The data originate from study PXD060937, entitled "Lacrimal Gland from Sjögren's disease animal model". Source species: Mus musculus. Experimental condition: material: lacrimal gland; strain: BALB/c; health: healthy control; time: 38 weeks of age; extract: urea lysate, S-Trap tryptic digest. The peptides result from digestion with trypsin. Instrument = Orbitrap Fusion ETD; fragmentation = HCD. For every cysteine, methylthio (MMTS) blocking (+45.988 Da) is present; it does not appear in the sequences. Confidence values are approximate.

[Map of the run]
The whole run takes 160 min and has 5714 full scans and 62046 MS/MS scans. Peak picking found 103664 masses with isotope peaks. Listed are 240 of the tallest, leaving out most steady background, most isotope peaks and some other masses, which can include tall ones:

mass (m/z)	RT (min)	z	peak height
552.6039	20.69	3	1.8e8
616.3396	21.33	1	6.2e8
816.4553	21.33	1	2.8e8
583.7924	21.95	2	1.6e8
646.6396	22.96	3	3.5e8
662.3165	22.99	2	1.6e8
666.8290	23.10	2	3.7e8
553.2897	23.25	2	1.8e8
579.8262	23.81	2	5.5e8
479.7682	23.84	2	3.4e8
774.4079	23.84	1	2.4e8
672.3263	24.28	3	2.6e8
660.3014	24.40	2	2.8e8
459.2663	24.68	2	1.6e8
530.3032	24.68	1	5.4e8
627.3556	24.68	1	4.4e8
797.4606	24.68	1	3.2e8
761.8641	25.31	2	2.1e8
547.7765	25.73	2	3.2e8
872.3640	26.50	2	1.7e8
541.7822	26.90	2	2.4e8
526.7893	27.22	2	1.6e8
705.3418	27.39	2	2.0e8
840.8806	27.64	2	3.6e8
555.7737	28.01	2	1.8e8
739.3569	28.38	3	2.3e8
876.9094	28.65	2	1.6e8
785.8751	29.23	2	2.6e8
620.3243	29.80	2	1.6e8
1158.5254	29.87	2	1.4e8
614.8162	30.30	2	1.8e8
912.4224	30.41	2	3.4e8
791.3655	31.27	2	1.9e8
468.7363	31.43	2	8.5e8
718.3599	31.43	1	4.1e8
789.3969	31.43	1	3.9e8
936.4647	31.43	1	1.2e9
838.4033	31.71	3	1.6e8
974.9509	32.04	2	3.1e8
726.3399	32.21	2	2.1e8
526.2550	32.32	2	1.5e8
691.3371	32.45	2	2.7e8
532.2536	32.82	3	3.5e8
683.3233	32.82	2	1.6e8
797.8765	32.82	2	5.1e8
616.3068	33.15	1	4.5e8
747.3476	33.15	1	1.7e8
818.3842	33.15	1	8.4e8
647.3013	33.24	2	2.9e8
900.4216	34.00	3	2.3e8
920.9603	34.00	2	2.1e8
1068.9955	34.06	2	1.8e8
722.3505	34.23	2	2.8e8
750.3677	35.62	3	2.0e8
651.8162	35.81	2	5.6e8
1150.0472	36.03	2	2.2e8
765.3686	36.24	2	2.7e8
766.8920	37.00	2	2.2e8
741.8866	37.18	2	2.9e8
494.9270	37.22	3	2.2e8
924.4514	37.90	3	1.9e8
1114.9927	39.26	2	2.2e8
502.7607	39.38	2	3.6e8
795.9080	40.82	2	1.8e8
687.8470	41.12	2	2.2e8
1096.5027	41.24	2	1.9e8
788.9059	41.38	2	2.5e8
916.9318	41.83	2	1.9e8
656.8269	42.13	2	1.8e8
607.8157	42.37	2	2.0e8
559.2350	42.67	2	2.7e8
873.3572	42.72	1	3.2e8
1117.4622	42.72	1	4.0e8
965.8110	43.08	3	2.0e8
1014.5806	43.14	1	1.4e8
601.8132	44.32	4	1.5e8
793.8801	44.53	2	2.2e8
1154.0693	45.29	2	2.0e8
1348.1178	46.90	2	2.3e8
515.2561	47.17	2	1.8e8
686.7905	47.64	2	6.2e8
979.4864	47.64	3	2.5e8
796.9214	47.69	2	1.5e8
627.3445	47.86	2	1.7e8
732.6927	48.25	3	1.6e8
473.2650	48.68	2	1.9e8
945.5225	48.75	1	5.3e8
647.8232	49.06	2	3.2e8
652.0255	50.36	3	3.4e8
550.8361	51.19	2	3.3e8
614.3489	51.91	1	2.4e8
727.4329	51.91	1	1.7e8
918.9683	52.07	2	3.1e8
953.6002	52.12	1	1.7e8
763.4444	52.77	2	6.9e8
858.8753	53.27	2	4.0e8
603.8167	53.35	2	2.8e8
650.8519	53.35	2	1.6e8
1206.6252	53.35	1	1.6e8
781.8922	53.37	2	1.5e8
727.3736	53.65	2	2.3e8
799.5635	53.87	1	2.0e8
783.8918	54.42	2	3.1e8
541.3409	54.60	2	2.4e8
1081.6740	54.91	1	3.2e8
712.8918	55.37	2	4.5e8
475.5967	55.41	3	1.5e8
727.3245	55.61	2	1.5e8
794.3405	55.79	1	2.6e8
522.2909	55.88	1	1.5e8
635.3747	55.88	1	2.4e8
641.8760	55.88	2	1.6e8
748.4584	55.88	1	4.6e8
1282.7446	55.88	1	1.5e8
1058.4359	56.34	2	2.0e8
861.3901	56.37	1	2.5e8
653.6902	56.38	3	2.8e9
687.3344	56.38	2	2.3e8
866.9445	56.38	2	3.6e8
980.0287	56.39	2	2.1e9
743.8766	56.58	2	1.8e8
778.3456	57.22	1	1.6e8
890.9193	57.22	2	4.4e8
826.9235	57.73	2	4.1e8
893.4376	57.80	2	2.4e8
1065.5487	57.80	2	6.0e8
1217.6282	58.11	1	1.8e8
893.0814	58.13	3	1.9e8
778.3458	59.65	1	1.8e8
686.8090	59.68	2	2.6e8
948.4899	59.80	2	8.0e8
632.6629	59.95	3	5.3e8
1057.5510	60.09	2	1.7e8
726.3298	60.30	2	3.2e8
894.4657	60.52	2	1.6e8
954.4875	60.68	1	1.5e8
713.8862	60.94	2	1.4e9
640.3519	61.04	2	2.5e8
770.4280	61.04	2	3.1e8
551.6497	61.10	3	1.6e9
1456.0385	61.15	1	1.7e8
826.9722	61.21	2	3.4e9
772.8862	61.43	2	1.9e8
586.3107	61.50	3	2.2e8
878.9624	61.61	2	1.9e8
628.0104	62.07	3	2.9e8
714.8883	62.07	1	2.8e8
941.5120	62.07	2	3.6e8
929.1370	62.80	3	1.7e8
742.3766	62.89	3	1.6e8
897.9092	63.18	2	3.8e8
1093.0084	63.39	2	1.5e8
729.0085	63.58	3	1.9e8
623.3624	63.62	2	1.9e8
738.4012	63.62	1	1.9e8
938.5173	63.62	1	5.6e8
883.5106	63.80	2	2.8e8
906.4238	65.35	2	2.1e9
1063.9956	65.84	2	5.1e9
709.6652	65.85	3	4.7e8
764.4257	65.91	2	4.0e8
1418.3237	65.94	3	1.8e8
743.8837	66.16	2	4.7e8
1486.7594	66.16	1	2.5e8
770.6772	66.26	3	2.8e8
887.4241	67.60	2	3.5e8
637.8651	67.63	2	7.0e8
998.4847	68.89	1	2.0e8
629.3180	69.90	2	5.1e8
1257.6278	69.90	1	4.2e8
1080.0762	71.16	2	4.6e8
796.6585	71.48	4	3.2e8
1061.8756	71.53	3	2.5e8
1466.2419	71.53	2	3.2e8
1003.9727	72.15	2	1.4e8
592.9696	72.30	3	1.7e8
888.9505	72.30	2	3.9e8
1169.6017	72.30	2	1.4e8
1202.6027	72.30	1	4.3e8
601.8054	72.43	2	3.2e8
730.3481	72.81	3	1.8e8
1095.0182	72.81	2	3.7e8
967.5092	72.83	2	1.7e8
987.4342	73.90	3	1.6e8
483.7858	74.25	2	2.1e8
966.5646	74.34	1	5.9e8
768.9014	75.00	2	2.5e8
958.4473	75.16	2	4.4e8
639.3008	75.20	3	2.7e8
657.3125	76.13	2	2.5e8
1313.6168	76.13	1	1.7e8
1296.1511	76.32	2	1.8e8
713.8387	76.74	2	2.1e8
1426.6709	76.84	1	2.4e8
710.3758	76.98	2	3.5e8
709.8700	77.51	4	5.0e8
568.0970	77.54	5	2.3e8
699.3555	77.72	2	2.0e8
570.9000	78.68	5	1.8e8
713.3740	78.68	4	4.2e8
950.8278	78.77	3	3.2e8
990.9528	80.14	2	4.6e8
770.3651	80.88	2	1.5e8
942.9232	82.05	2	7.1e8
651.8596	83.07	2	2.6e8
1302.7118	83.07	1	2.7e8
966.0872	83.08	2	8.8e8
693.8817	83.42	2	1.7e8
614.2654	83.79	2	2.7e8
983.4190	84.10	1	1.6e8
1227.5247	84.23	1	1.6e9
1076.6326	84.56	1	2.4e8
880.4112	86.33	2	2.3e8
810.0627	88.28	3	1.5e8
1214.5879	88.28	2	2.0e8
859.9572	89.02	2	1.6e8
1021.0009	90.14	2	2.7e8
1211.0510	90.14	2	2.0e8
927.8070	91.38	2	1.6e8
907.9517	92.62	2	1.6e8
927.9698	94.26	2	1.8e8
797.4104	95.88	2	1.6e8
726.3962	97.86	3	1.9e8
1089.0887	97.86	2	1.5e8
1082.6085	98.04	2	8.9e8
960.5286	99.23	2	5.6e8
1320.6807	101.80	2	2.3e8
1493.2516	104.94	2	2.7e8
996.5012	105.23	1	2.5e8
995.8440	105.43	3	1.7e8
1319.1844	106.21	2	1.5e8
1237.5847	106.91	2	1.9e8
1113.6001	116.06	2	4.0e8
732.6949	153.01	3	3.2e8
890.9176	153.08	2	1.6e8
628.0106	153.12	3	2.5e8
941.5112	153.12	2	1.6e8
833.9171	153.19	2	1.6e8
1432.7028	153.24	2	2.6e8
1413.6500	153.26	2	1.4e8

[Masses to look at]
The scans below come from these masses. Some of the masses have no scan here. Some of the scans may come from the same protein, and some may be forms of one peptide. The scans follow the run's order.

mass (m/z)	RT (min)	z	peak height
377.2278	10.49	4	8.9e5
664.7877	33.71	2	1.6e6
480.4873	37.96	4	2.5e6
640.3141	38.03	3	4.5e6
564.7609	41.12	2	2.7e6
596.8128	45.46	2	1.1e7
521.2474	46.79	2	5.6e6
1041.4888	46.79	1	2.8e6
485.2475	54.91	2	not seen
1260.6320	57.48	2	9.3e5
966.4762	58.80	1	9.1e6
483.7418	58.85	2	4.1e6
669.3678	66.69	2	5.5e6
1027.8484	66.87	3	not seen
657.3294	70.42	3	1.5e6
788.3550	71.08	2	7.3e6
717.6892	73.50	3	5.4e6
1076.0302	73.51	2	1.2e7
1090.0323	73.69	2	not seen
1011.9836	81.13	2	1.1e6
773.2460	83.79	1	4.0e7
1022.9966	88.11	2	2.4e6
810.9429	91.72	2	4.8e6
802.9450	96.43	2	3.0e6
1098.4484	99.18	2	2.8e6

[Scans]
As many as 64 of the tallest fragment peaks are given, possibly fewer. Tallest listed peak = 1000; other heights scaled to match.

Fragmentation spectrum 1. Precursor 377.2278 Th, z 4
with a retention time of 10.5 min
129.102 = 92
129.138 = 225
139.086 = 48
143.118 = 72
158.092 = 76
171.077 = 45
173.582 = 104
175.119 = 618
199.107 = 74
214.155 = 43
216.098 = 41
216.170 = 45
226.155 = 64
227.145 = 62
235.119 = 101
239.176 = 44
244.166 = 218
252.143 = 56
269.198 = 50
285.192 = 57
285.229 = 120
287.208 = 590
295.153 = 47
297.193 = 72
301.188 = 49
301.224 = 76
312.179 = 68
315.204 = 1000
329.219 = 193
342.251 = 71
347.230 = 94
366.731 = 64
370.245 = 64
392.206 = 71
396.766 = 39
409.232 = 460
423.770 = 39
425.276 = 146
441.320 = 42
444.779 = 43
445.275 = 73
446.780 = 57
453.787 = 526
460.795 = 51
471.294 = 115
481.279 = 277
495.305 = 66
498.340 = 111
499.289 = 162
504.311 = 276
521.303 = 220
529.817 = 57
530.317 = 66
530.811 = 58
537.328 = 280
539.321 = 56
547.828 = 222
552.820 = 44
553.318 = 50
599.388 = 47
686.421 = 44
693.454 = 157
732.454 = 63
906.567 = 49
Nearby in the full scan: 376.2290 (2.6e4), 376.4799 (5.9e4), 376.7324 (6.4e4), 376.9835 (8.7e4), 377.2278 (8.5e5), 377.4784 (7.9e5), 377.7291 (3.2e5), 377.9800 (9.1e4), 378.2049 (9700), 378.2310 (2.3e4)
Leading candidate: unassigned

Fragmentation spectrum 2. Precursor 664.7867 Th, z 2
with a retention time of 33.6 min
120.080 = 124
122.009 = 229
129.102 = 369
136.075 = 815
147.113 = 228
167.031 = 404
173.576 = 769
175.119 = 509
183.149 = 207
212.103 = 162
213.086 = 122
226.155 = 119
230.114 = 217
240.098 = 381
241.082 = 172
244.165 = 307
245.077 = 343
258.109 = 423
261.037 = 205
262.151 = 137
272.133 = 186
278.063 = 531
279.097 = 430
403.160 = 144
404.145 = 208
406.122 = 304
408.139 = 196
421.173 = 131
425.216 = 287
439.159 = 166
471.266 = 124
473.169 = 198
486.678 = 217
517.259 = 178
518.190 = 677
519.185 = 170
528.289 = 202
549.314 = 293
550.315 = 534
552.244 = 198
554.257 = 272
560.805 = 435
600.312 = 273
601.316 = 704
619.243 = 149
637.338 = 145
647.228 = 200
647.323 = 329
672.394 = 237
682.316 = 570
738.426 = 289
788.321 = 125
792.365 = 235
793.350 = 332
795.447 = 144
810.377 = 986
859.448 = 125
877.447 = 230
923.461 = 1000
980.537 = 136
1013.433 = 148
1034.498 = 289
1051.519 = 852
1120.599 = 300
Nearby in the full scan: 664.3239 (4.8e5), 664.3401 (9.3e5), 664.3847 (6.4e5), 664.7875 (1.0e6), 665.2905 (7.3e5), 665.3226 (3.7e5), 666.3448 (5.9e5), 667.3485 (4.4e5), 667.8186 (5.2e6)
Leading candidate: CQQLQQEYSR
Estimated probability: 0.99
Fragment ions: 175.119 (y_1); 262.151 (y_2); 425.216 (y_3); 554.257 (y_4); 682.316 (y_5); 810.377 (y_6); 923.461 (y_7); 1051.519 (y_8); 278.063 (b_2); 406.122 (b_3); 792.365 (y_6-H2O); 793.350 (y_6-NH3); 1034.498 (y_8-NH3); 517.259 (y_8-H2O++); 261.037 (b_2-NH3); 122.009 (a_1); 403.160 (internal QEY-H2O); 421.173 (internal QEY); 136.075 (immonium Y)

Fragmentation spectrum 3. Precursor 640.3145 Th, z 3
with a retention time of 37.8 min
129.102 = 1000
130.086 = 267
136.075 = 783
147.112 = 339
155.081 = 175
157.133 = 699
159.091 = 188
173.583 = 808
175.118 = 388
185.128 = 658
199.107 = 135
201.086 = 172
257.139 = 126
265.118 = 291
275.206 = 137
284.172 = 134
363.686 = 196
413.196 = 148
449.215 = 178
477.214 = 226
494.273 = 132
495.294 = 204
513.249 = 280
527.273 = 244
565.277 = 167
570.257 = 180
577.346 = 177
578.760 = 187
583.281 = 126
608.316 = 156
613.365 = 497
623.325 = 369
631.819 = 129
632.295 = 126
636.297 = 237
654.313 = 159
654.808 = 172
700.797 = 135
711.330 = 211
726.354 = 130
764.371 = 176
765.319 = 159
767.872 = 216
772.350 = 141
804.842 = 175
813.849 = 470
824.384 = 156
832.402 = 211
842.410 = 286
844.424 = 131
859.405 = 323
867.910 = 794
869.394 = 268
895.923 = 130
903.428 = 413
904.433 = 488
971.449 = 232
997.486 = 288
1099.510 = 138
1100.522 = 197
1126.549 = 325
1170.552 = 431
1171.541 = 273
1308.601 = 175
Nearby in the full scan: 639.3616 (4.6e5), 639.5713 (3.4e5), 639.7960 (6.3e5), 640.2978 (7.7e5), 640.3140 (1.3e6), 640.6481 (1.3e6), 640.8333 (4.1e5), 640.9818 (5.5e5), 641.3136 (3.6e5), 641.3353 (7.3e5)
Leading candidate: LAAELNHAQESMEGYKK
Estimated probability: 0.99
Fragment ions: 147.112 (y_1); 275.206 (y_2); 495.294 (y_4); 842.410 (y_7); 971.449 (y_8); 1099.510 (y_9); 1170.552 (y_10); 654.313 (y_11++); 711.330 (y_12++); 767.872 (y_13++); 832.402 (y_14++); 867.910 (y_15++); 903.428 (y_16++); 185.128 (b_2); 129.102 (y_1-H2O); 130.086 (y_1-NH3); 413.196 (y_7-NH3++); 859.405 (y_15-NH3++); 157.133 (a_2); 201.086 (internal AE); 136.075 (immonium Y)

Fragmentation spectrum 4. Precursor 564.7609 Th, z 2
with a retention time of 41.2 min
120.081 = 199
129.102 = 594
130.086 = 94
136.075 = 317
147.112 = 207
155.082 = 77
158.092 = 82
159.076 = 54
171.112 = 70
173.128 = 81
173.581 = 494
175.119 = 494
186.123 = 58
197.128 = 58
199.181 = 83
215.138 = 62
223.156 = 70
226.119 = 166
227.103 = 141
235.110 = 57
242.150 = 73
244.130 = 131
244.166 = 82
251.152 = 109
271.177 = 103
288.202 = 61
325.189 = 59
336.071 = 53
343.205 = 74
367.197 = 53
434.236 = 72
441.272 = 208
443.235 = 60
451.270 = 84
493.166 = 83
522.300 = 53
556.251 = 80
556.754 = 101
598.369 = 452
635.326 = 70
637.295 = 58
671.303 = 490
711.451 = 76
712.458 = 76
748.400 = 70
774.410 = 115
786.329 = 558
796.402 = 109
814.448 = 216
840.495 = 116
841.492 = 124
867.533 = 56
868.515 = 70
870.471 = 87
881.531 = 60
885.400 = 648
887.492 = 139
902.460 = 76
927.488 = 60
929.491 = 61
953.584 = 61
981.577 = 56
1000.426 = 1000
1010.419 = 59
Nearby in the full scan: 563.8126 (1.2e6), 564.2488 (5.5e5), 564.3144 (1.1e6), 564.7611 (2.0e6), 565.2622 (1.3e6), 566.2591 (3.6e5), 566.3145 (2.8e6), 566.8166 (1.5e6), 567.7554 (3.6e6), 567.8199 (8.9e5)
Leading candidate: KDVDCAYLR
Estimated probability: 0.99
Fragment ions: 175.119 (y_1); 288.202 (y_2); 451.270 (y_3); 522.300 (y_4); 671.303 (y_5); 786.329 (y_6); 885.400 (y_7); 1000.426 (y_8); 244.130 (b_2); 158.092 (y_1-NH3); 271.177 (y_2-NH3); 434.236 (y_3-NH3); 226.119 (b_2-H2O); 227.103 (b_2-NH3); 325.189 (b_3-H2O); 556.251 (prec-NH3++); 235.110 (internal AY); 336.071 (internal DCA); 136.075 (immonium Y); 556.754 (prec-NH3++ M+1)

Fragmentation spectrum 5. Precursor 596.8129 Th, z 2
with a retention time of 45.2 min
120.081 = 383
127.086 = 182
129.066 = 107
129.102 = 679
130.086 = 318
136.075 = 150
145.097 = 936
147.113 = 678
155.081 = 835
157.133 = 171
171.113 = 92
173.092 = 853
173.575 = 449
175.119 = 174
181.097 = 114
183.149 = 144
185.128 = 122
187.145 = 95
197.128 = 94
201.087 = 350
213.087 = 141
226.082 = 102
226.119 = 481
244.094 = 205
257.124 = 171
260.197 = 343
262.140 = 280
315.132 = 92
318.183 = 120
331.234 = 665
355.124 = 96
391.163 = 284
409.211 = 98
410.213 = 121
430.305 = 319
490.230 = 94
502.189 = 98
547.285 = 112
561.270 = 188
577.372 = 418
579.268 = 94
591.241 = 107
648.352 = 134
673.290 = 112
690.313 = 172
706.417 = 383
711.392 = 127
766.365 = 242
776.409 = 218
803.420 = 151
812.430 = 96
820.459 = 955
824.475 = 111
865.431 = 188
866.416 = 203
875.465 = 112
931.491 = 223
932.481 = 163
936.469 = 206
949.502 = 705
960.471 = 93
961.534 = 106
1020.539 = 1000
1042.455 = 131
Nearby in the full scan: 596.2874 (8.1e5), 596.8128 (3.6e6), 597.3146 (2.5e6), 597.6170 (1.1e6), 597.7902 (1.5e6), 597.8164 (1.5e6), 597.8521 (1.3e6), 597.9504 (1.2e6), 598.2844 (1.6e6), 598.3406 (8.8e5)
Leading candidate: ATAENEFVALK
Estimated probability: 0.95
Fragment ions: 147.113 (y_1); 260.197 (y_2); 331.234 (y_3); 430.305 (y_4); 577.372 (y_5); 706.417 (y_6); 820.459 (y_7); 949.502 (y_8); 1020.539 (y_9); 173.092 (b_2); 129.102 (y_1-H2O); 130.086 (y_1-NH3); 931.491 (y_8-H2O); 932.481 (y_8-NH3); 155.081 (b_2-H2O); 226.119 (b_3-H2O); 145.097 (a_2); 157.133 (internal AL-CO); 171.113 (internal VA); 185.128 (internal AL); 201.087 (internal AE); 226.082 (internal EN-H2O); 244.094 (internal EN); 315.132 (internal AEN); 318.183 (internal FVA); 391.163 (internal NEF); 490.230 (internal NEFV); 120.081 (immonium F)

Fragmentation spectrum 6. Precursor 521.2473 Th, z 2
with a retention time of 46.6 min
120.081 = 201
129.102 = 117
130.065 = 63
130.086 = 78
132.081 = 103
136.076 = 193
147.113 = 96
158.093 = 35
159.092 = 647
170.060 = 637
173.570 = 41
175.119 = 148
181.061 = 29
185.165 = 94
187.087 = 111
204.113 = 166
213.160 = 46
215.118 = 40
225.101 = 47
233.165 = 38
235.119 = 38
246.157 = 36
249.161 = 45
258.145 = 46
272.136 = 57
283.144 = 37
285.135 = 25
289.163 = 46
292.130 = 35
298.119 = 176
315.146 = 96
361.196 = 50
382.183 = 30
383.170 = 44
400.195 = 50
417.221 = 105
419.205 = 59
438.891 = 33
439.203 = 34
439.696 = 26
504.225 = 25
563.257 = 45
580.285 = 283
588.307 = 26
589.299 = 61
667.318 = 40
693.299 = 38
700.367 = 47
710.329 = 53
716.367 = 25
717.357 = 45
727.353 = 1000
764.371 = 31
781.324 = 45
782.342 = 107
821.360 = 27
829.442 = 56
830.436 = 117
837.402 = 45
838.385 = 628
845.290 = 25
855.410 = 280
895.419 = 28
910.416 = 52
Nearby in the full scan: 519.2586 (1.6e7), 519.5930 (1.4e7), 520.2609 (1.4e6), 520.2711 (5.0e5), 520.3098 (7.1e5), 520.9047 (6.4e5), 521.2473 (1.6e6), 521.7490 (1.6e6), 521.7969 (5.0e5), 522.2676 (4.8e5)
Leading candidate: WQFYQNR
Estimated probability: 0.99
Fragment ions: 175.119 (y_1); 289.163 (y_2); 417.221 (y_3); 580.285 (y_4); 727.353 (y_5); 855.410 (y_6); 315.146 (b_2); 158.093 (y_1-NH3); 272.136 (y_2-NH3); 400.195 (y_3-NH3); 563.257 (y_4-NH3); 710.329 (y_5-NH3); 838.385 (y_6-NH3); 298.119 (b_2-NH3); 292.130 (internal YQ); 120.081 (immonium F); 136.076 (immonium Y); 159.092 (immonium W)

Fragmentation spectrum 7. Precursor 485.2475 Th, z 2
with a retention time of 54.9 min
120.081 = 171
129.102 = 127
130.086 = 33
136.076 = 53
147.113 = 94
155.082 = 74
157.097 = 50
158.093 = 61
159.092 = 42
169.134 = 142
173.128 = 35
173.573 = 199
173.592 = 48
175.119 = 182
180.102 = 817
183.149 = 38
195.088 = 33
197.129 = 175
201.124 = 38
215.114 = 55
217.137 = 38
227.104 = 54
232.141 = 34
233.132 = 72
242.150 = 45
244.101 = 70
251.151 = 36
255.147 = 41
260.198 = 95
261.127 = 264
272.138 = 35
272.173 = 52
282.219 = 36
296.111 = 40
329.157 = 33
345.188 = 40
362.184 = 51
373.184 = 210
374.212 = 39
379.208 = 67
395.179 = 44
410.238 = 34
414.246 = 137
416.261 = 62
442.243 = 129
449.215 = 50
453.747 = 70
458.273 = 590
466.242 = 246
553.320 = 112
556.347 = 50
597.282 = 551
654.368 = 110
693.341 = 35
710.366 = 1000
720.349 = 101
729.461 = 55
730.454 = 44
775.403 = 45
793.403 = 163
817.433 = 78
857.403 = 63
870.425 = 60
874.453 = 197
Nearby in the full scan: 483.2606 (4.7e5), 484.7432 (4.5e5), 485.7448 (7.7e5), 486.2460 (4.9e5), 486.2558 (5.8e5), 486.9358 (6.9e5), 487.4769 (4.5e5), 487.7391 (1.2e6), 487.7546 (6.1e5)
Leading candidate: VGAFTVVCK
Estimated probability: 0.90
Fragment ions: 147.113 (y_1); 296.111 (y_2); 395.179 (y_3); 870.425 (y_8); 157.097 (b_2); 130.086 (y_1-NH3); 129.102 (a_2); 120.081 (immonium F)

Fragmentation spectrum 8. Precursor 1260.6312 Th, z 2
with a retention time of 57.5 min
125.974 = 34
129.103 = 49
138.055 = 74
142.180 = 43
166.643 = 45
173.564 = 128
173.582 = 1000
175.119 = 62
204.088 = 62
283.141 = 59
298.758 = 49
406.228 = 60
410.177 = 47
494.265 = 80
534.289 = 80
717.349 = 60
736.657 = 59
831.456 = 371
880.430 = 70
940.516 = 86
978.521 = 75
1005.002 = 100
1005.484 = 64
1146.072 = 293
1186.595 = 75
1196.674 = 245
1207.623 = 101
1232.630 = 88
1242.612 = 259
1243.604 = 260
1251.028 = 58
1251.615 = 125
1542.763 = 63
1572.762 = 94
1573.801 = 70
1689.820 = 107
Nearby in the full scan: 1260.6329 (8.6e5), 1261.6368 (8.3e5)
Leading candidate: KTPQGPPEIYSDTQFPSLQSTAK
Estimated probability: 0.90
Fragment ions: 406.228 (y_4); 534.289 (y_5); 831.456 (y_8); 978.521 (y_9); 1207.623 (y_11); 1572.762 (y_14); 1005.002 (y_18++); 1146.072 (y_21++); 1542.763 (b_14); 1689.820 (b_15); 129.103 (y_1-H2O); 494.265 (b_5-H2O); 1251.615 (prec-H2O++); 283.141 (internal PQG)

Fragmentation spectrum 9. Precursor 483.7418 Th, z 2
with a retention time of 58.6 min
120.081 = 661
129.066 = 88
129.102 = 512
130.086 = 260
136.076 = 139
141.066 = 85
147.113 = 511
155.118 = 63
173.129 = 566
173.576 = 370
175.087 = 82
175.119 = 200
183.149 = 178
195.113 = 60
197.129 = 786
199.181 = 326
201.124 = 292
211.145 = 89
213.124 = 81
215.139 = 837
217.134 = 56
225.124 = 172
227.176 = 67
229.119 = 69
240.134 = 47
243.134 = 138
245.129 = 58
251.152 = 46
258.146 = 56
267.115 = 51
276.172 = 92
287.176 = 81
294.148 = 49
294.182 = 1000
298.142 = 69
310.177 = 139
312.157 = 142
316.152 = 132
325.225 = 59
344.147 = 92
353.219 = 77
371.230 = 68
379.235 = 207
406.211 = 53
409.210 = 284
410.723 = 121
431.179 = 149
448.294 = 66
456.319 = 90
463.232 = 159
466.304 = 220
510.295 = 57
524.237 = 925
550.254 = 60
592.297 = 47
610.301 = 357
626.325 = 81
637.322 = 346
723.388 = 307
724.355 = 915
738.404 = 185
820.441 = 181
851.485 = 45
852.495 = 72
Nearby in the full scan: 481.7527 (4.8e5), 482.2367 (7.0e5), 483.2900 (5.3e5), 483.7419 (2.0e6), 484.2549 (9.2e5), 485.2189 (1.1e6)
Leading candidate: ELSLDDFK
Estimated probability: 0.99
Fragment ions: 147.113 (y_1); 294.182 (y_2); 409.210 (y_3); 524.237 (y_4); 637.322 (y_5); 724.355 (y_6); 243.134 (b_2); 129.102 (y_1-H2O); 130.086 (y_1-NH3); 276.172 (y_2-H2O); 225.124 (b_2-H2O); 312.157 (b_3-H2O); 215.139 (a_2); 173.129 (internal LS-CO); 201.124 (internal LS); 229.119 (internal LD); 298.142 (internal SLD-H2O); 316.152 (internal SLD); 344.147 (internal LDD); 431.179 (internal SLDD); 120.081 (immonium F)

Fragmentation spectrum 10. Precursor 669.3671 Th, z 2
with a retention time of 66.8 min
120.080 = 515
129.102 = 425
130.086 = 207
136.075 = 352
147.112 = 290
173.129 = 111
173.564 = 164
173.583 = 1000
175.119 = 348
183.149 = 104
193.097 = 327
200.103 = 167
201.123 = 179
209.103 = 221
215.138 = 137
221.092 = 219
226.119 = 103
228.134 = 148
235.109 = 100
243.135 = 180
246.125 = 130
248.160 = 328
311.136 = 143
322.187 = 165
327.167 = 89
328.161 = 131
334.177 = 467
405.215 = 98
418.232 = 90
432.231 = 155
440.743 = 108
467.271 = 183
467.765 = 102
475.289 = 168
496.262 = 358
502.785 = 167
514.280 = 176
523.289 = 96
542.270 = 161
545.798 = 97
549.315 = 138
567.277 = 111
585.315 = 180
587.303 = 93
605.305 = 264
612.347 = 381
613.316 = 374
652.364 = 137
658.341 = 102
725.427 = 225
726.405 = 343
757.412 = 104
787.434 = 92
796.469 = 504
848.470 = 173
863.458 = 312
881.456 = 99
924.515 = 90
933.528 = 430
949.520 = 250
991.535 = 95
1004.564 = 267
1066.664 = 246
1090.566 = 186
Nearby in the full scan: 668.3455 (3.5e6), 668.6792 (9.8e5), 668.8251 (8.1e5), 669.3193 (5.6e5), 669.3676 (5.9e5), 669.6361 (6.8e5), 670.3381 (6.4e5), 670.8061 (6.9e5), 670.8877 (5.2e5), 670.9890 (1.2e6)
Leading candidate: GYLAHAIHQVTK
Estimated probability: 0.99
Fragment ions: 147.112 (y_1); 248.160 (y_2); 475.289 (y_4); 612.347 (y_5); 725.427 (y_6); 796.469 (y_7); 933.528 (y_8); 467.271 (y_8++); 1004.564 (y_9); 502.785 (y_9++); 221.092 (b_2); 334.177 (b_3); 405.215 (b_4); 542.270 (b_5); 613.316 (b_6); 726.405 (b_7); 863.458 (b_8); 432.231 (b_8++); 496.262 (b_9++); 1090.566 (b_10); 545.798 (b_10++); 129.102 (y_1-H2O); 130.086 (y_1-NH3); 587.303 (b_11-H2O++); 193.097 (a_2); 514.280 (a_5); 585.315 (a_6); 173.129 (internal VT-CO); 201.123 (internal VT); 209.103 (internal AH); 228.134 (internal QV); 322.187 (internal LAH); 136.075 (immonium Y)

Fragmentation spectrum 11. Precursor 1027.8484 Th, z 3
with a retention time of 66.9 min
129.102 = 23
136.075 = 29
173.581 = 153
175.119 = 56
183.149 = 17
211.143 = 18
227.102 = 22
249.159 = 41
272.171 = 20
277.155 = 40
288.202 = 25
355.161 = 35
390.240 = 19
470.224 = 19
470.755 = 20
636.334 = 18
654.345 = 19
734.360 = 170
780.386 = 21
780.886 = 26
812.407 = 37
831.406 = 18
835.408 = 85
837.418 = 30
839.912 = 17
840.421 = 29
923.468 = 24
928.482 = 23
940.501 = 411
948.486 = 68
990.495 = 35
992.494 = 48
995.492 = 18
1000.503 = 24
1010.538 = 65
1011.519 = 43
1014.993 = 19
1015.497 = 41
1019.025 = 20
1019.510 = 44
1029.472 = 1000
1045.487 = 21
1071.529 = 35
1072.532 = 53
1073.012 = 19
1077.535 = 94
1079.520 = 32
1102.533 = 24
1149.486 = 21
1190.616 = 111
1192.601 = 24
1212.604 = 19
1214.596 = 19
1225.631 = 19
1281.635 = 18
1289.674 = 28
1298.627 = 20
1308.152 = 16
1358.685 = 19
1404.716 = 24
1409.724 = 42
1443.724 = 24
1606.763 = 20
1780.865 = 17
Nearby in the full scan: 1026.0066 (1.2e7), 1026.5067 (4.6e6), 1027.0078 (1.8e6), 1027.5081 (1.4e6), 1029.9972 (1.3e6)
Leading candidate: IPEQSVLLLHACAHNPTGVDPRPEQWK
Estimated probability: 0.60
Fragment ions: 940.501 (y_7); 470.755 (y_7++); 1409.724 (y_12); 1214.596 (y_21++); 211.143 (b_2); 654.345 (b_6); 1071.529 (b_20++); 129.102 (y_1-H2O); 923.468 (y_7-NH3); 636.334 (b_6-H2O); 1404.716 (b_13-NH3); 183.149 (a_2)

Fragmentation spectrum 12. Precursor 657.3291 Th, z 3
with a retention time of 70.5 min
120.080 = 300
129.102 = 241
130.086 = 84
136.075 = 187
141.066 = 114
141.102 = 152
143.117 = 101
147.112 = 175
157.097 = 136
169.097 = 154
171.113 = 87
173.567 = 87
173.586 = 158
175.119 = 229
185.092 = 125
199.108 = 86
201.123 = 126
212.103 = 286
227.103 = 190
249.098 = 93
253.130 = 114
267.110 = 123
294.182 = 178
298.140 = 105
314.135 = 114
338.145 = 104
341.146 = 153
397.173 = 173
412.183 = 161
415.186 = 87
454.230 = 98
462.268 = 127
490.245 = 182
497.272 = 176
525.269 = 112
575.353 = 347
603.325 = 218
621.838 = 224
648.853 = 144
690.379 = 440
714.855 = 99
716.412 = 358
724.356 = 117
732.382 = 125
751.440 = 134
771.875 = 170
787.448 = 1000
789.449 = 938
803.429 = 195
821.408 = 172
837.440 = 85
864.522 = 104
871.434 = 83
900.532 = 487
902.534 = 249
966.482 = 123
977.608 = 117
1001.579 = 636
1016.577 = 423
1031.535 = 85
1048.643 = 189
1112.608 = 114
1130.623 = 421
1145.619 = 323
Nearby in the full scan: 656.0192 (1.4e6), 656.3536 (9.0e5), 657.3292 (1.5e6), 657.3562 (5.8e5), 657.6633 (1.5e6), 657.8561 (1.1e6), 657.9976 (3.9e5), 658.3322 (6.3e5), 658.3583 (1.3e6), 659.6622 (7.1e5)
Compared with scan 9, the neutral mass is about 1003.50 Da heavier. Shared peaks include scan 9's y_1, y_2 and y_6.
Leading candidate: GTAVVN[Deamidated]GEFKELSLDDFK
Estimated probability: 0.55
Fragment ions: 147.112 (y_1); 294.182 (y_2); 724.356 (y_6); 837.440 (y_7); 966.482 (y_8); 771.875 (y_13++); 821.408 (y_14++); 129.102 (y_1-H2O); 130.086 (y_1-NH3); 141.066 (b_2-H2O); 212.103 (b_3-H2O); 525.269 (b_6-H2O); 120.080 (immonium F)

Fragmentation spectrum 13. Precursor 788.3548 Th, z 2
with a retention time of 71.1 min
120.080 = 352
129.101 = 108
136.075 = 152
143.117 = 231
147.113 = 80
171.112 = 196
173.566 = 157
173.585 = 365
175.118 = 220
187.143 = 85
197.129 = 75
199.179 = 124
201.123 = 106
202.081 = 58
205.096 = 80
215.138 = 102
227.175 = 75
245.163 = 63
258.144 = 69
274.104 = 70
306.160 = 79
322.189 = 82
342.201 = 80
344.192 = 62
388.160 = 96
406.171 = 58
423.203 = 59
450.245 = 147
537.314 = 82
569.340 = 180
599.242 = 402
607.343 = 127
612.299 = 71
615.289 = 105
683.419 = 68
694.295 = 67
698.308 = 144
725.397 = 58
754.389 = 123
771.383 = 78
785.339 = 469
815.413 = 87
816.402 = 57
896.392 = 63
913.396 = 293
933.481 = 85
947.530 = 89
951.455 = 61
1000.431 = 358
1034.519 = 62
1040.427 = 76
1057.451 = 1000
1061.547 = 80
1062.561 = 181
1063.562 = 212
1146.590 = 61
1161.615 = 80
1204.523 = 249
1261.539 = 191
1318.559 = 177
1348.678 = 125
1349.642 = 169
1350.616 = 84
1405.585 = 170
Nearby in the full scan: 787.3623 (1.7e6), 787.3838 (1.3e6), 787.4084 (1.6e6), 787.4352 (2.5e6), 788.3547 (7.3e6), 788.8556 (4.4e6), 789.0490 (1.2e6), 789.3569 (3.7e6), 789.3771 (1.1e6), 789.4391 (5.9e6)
Leading candidate: GLSGGFGSQSVCGAFR
Estimated probability: 0.99
Fragment ions: 175.118 (y_1); 322.189 (y_2); 450.245 (y_4); 599.242 (y_5); 698.308 (y_6); 785.339 (y_7); 913.396 (y_8); 1000.431 (y_9); 1057.451 (y_10); 1204.523 (y_11); 1261.539 (y_12); 1318.559 (y_13); 1405.585 (y_14); 171.112 (b_2); 258.144 (b_3); 1040.427 (y_10-NH3); 694.295 (y_14-H2O++); 143.117 (a_2); 201.123 (internal LS); 202.081 (internal SGG); 205.096 (internal GF); 120.080 (immonium F)

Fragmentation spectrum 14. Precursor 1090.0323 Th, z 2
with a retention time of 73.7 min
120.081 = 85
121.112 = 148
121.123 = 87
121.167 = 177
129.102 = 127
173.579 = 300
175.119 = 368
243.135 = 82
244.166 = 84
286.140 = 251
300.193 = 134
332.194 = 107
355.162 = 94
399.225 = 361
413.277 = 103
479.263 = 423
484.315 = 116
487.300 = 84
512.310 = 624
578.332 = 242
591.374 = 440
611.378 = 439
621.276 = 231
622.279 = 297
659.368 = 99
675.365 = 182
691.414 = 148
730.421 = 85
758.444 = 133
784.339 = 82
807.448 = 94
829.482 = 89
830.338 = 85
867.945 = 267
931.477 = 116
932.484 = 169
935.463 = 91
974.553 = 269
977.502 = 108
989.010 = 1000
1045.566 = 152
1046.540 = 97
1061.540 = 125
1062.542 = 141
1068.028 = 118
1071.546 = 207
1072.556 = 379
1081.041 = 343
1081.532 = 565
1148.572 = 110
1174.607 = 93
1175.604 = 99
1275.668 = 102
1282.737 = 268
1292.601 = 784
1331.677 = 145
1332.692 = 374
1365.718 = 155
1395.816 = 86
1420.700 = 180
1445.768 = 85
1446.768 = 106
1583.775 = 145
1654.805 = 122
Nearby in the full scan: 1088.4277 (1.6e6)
Leading candidate: SDLEANAEALTQETDFLRR
Estimated probability: 0.90
Fragment ions: 175.119 (y_1); 591.374 (y_4); 807.448 (y_6); 675.365 (y_11++); 867.945 (y_15++); 989.010 (y_17++); 1046.540 (y_8-H2O); 1148.572 (y_9-NH3); 1332.692 (y_11-NH3); 1081.041 (prec-H2O++); 1081.532 (prec-NH3++); 120.081 (immonium F)

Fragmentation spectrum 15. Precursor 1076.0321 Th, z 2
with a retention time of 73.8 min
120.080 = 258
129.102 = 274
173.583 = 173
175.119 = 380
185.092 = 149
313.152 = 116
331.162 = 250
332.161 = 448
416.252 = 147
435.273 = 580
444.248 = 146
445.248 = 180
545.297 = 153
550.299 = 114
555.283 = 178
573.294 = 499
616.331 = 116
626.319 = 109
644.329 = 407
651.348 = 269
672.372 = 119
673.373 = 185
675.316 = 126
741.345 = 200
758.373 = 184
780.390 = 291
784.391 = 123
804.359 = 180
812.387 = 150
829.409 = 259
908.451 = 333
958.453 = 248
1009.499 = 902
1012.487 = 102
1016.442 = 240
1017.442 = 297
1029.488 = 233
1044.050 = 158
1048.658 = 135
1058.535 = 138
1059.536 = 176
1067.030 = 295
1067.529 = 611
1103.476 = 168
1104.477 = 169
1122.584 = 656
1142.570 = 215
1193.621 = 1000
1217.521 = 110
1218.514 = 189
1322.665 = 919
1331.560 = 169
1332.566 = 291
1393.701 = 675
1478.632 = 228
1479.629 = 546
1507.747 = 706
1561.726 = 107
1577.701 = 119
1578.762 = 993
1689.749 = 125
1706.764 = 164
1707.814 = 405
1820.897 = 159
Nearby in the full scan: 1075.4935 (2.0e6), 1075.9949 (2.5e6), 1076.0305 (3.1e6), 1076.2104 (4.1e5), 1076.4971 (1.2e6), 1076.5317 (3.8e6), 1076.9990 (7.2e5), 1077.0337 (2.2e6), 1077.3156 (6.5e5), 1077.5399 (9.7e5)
Leading candidate: KSDLEANAEALTQETDFLR
Estimated probability: 0.99
Fragment ions: 175.119 (y_1); 435.273 (y_3); 550.299 (y_4); 651.348 (y_5); 780.390 (y_6); 908.451 (y_7); 1009.499 (y_8); 1122.584 (y_9); 1193.621 (y_10); 1322.665 (y_11); 1393.701 (y_12); 1507.747 (y_13); 1707.814 (y_15); 1820.897 (y_16); 331.162 (b_3); 444.248 (b_4); 573.294 (b_5); 644.329 (b_6); 758.373 (b_7); 829.409 (b_8); 958.453 (b_9); 1029.488 (b_10); 1142.570 (b_11); 313.152 (b_3-H2O); 555.283 (b_5-H2O); 626.319 (b_6-H2O); 741.345 (b_7-NH3); 812.387 (b_8-NH3); 416.252 (a_4); 545.297 (a_5); 616.331 (a_6); 1067.030 (prec-H2O++); 1067.529 (prec-NH3++); 120.080 (immonium F)
Another precursor seems to contribute: SPFLQVFNNSPDESSYYR (2+), giving 185.092 (b_2); 332.161 (b_3); 445.248 (b_4); 672.372 (b_6); 675.316 (y_5); 804.359 (y_6); 1016.442 (y_8); 1103.476 (y_9); 1331.560 (y_11); 1478.632 (y_12); 1577.701 (y_13)

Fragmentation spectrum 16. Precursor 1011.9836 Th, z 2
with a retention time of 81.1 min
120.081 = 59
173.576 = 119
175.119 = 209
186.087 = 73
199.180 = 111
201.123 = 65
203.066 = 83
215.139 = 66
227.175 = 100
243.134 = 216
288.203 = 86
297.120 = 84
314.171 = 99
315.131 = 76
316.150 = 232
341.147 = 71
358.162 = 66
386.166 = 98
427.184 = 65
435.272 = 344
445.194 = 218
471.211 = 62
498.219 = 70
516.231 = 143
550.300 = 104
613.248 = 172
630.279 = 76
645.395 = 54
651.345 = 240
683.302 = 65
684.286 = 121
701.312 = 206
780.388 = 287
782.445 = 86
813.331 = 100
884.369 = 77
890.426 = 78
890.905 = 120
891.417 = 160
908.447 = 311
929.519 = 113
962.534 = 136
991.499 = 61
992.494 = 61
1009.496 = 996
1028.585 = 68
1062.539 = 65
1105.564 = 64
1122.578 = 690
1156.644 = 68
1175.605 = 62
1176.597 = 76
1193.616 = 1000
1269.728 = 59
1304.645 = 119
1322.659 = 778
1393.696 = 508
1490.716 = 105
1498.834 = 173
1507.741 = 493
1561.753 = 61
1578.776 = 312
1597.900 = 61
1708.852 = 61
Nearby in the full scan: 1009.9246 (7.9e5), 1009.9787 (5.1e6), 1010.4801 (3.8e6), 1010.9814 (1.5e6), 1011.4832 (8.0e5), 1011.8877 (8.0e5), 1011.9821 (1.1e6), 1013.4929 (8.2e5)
Against scan 15, the neutral mass is about 128.10 Da lighter. Shared peaks include that scan's y_6, y_7, y_8, y_9, y_10, y_11, y_12 and y_13. Moved by the same mass: scan 15's b_3 to 203.066 (b_2 here), b_4 to 316.150 (b_3 here), b_5 to 445.194 (b_4 here), b_6 to 516.231 (b_5 here), b_7 to 630.279 (b_6 here).
Leading candidate: SDLEANAEALTQETDFLR
Estimated probability: 0.99
Fragment ions: 175.119 (y_1); 288.203 (y_2); 435.272 (y_3); 550.300 (y_4); 651.345 (y_5); 780.388 (y_6); 908.447 (y_7); 1009.496 (y_8); 1122.578 (y_9); 1193.616 (y_10); 1322.659 (y_11); 1393.696 (y_12); 1507.741 (y_13); 1578.776 (y_14); 203.066 (b_2); 316.150 (b_3); 445.194 (b_4); 516.231 (b_5); 630.279 (b_6); 701.312 (b_7); 891.417 (y_7-NH3); 1175.605 (y_10-H2O); 1176.597 (y_10-NH3); 1304.645 (y_11-H2O); 1490.716 (y_13-NH3); 1561.753 (y_14-NH3); 427.184 (b_4-H2O); 498.219 (b_5-H2O); 613.248 (b_6-NH3); 683.302 (b_7-H2O); 684.286 (b_7-NH3); 813.331 (b_8-NH3); 884.369 (b_9-NH3); 186.087 (internal AN); 215.139 (internal LT); 243.134 (internal LE); 297.120 (internal EAN-H2O); 314.171 (internal LEA); 315.131 (internal EAN); 358.162 (internal DLE); 386.166 (internal EANA); 120.081 (immonium F)

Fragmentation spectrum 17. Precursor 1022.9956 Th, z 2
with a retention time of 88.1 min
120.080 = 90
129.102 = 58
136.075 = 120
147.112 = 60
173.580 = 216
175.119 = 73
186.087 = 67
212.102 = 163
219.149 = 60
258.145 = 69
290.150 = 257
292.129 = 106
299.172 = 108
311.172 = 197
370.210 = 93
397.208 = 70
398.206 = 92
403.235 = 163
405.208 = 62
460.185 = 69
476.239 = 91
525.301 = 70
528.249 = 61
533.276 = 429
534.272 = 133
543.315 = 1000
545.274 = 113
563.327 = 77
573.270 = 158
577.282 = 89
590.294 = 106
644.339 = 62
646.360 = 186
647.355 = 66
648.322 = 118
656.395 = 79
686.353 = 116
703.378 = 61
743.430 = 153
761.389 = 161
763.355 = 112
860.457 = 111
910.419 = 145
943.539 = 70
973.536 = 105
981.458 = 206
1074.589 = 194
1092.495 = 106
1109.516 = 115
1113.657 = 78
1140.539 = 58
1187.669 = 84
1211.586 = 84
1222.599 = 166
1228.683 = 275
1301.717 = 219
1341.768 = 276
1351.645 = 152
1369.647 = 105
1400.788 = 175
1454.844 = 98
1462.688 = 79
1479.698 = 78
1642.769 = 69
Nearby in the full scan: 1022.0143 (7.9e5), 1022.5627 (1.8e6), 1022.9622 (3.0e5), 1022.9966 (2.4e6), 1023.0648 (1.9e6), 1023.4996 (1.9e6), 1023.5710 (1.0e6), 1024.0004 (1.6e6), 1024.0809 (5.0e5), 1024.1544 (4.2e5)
Leading candidate: not identified

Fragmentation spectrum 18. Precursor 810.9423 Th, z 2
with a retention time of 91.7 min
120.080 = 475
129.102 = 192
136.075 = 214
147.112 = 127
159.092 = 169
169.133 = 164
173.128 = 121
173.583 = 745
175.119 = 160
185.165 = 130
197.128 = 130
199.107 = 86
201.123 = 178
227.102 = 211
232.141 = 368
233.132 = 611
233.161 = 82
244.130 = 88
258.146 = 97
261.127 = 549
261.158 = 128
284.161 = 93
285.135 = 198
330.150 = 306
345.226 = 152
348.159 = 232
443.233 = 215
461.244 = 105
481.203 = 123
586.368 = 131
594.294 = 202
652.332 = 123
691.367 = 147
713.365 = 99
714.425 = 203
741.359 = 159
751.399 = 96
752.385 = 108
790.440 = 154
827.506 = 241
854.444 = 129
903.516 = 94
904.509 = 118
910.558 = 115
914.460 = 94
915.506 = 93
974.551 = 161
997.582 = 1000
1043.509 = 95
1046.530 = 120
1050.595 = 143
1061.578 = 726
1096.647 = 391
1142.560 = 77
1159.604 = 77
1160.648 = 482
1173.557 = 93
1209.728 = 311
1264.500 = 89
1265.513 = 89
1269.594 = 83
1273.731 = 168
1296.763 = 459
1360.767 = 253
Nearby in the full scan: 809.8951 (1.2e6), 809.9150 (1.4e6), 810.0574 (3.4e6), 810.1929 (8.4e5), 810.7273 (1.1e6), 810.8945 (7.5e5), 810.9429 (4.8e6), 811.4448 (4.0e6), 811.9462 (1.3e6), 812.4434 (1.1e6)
Leading candidate: M[Oxidation]LSLVSM[Oxidation]LQQLIGR
Estimated probability: 0.99
Fragment ions: 175.119 (y_1); 232.141 (y_2); 345.226 (y_3); 586.368 (y_5); 714.425 (y_6); 827.506 (y_7); 974.551 (y_8); 1061.578 (y_9); 1160.648 (y_10); 1273.731 (y_11); 1360.767 (y_12); 261.127 (b_2); 348.159 (b_3); 461.244 (b_4); 997.582 (y_9-CH4SO); 1096.647 (y_10-CH4SO); 1209.728 (y_11-CH4SO); 1296.763 (y_12-CH4SO); 197.128 (b_2-CH4SO); 284.161 (b_3-CH4SO); 330.150 (b_3-H2O); 443.233 (b_4-H2O); 233.132 (a_2)
Another precursor seems to contribute: EDVHLFLFGTPEEYVNYVEK (3+), giving 147.112 (y_1); 481.203 (b_4); 594.294 (b_5); 652.332 (y_5); 741.359 (b_6); 751.399 (y_6); 854.444 (b_7); 914.460 (y_7); 1043.509 (y_8); 1269.594 (y_10)

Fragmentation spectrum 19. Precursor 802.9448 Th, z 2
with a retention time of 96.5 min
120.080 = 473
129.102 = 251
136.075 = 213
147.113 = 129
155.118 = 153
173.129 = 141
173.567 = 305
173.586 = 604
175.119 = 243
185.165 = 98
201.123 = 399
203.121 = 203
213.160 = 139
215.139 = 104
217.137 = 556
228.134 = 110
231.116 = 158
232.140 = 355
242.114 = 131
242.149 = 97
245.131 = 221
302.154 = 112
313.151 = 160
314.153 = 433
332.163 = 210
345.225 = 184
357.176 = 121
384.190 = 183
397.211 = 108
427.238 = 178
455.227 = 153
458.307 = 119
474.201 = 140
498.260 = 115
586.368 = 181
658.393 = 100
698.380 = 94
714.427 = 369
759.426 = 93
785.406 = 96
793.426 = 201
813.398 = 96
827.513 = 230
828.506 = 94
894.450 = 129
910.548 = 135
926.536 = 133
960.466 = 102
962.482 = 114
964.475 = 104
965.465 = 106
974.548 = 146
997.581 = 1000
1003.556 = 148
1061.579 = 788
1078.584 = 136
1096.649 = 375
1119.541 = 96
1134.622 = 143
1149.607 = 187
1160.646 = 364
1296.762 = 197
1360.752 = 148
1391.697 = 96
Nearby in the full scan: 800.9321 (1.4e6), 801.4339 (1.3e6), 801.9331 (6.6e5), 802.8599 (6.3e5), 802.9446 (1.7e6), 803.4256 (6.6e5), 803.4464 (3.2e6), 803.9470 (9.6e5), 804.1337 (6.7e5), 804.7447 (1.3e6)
Compared with scan 18, the neutral mass is about 16.00 Da lighter. Recurring here: scan 18's y_3, y_5, y_6, y_7, y_8, y_9, y_10 and y_12. Shifted by that mass: that scan's b_2 to 245.131, b_3 to 332.163.
Leading candidate: MLSLVSM[Oxidation]LQQLIGR
Estimated probability: 0.99
Fragment ions: 175.119 (y_1); 232.140 (y_2); 345.225 (y_3); 458.307 (y_4); 586.368 (y_5); 714.427 (y_6); 827.513 (y_7); 974.548 (y_8); 1061.579 (y_9); 1160.646 (y_10); 1360.752 (y_12); 245.131 (b_2); 332.163 (b_3); 910.548 (y_8-CH4SO); 997.581 (y_9-CH4SO); 1096.649 (y_10-CH4SO); 1296.762 (y_12-CH4SO); 314.153 (b_3-H2O); 427.238 (b_4-H2O); 217.137 (a_2)

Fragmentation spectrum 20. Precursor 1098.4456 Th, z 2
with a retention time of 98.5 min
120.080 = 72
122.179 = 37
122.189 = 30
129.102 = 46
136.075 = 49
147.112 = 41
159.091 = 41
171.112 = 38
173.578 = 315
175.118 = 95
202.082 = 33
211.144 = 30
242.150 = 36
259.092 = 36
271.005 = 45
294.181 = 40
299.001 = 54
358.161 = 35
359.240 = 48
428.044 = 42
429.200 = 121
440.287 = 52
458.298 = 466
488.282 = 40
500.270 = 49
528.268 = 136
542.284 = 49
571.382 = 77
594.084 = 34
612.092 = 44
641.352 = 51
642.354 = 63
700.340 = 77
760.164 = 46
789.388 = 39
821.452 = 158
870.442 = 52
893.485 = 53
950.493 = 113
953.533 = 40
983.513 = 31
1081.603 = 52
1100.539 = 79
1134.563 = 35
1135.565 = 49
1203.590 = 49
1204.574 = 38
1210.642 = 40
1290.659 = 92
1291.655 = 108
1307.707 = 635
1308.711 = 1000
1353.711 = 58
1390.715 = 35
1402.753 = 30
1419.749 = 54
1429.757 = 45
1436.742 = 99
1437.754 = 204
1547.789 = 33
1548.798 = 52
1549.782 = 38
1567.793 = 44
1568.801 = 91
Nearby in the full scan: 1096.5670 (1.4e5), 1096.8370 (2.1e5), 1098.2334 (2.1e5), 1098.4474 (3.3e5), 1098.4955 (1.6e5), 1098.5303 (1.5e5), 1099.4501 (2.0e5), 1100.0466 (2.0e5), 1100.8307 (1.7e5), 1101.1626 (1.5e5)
Leading candidate: CCESNMEPLFEGYIEALR
Estimated probability: 0.99
Fragment ions: 175.118 (y_1); 359.240 (y_3); 488.282 (y_4); 821.452 (y_7); 950.493 (y_8); 1210.642 (y_10); 1307.707 (y_11); 1436.742 (y_12); 1567.793 (y_13); 299.001 (b_2); 428.044 (b_3); 760.164 (b_6); 1549.782 (y_13-H2O); 612.092 (b_5-NH3); 271.005 (a_2); 120.080 (immonium F); 136.075 (immonium Y); 1308.711 (y_11 M+1)

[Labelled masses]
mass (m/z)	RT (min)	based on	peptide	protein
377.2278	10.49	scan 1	unknown	-
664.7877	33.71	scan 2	CQQLQQEYSR	Cdk5rap3
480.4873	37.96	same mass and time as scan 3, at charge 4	LAAELNHAQESMEGYKK	Krt81 (or a close relative), a contaminant
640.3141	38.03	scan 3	LAAELNHAQESMEGYKK	Krt81 (or a close relative), a contaminant
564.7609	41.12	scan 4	KDVDCAYLR	Krt81 (or a close relative), a contaminant
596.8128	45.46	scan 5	ATAENEFVALK	Krt81 (or a close relative), a contaminant
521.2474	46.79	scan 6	WQFYQNR	Krt81 (or a close relative), a contaminant
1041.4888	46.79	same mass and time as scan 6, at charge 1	WQFYQNR	Krt81 (or a close relative), a contaminant
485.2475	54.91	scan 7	VGAFTVVCK	Got2
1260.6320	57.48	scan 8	KTPQGPPEIYSDTQFPSLQSTAK	Cdv3
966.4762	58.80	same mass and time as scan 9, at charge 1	ELSLDDFK	Prdx3
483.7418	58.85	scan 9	ELSLDDFK	Prdx3
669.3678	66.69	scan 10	GYLAHAIHQVTK	Got2
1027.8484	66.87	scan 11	IPEQSVLLLHACAHNPTGVDPRPEQWK (uncertain)	Got2, if the peptide is right
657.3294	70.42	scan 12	GTAVVN[Deamidated]GEFKELSLDDFK (uncertain)	Prdx3, if the peptide is right
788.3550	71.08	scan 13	GLSGGFGSQSVCGAFR	Krt81 (or a close relative), a contaminant
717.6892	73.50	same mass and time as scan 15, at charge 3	KSDLEANAEALTQETDFLR	Krt81 (or a close relative), a contaminant
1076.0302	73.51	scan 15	KSDLEANAEALTQETDFLR	Krt81 (or a close relative), a contaminant
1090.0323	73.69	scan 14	SDLEANAEALTQETDFLRR	Krt81 (or a close relative), a contaminant
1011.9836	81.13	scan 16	SDLEANAEALTQETDFLR	Krt81 (or a close relative), a contaminant
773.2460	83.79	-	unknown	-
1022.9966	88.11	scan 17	unknown	-
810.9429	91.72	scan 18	M[Oxidation]LSLVSM[Oxidation]LQQLIGR	a variant or close relative of Cdk5rap3
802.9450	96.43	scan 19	MLSLVSM[Oxidation]LQQLIGR	a variant or close relative of Cdk5rap3
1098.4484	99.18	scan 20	CCESNMEPLFEGYIEALR	Krt81 (or a close relative), a contaminant

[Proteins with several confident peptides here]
- Scans 2, 18 and 19: 2 peptides of CDK5 regulatory subunit-associated protein 3 (Cdk5rap3, Q99LM2) or of its close relatives.
- Scans 3, 4, 5, 6, 13, 14, 15, 16 and 20: 9 peptides of Keratin, type II cuticular Hb1 (Krt81, Q9ERE2), a common contaminant. These scans cover residues 40-55, 138-144, 146-163, 176-192 and 202-241 of its 481 residues. Each could also come from a close relative.
- Scans 7 and 10: 2 peptides of Aspartate aminotransferase, mitochondrial (Got2, P05202). These scans cover residues 288-296 and 419-430 of its 430 residues. Scan 11 may belong here too.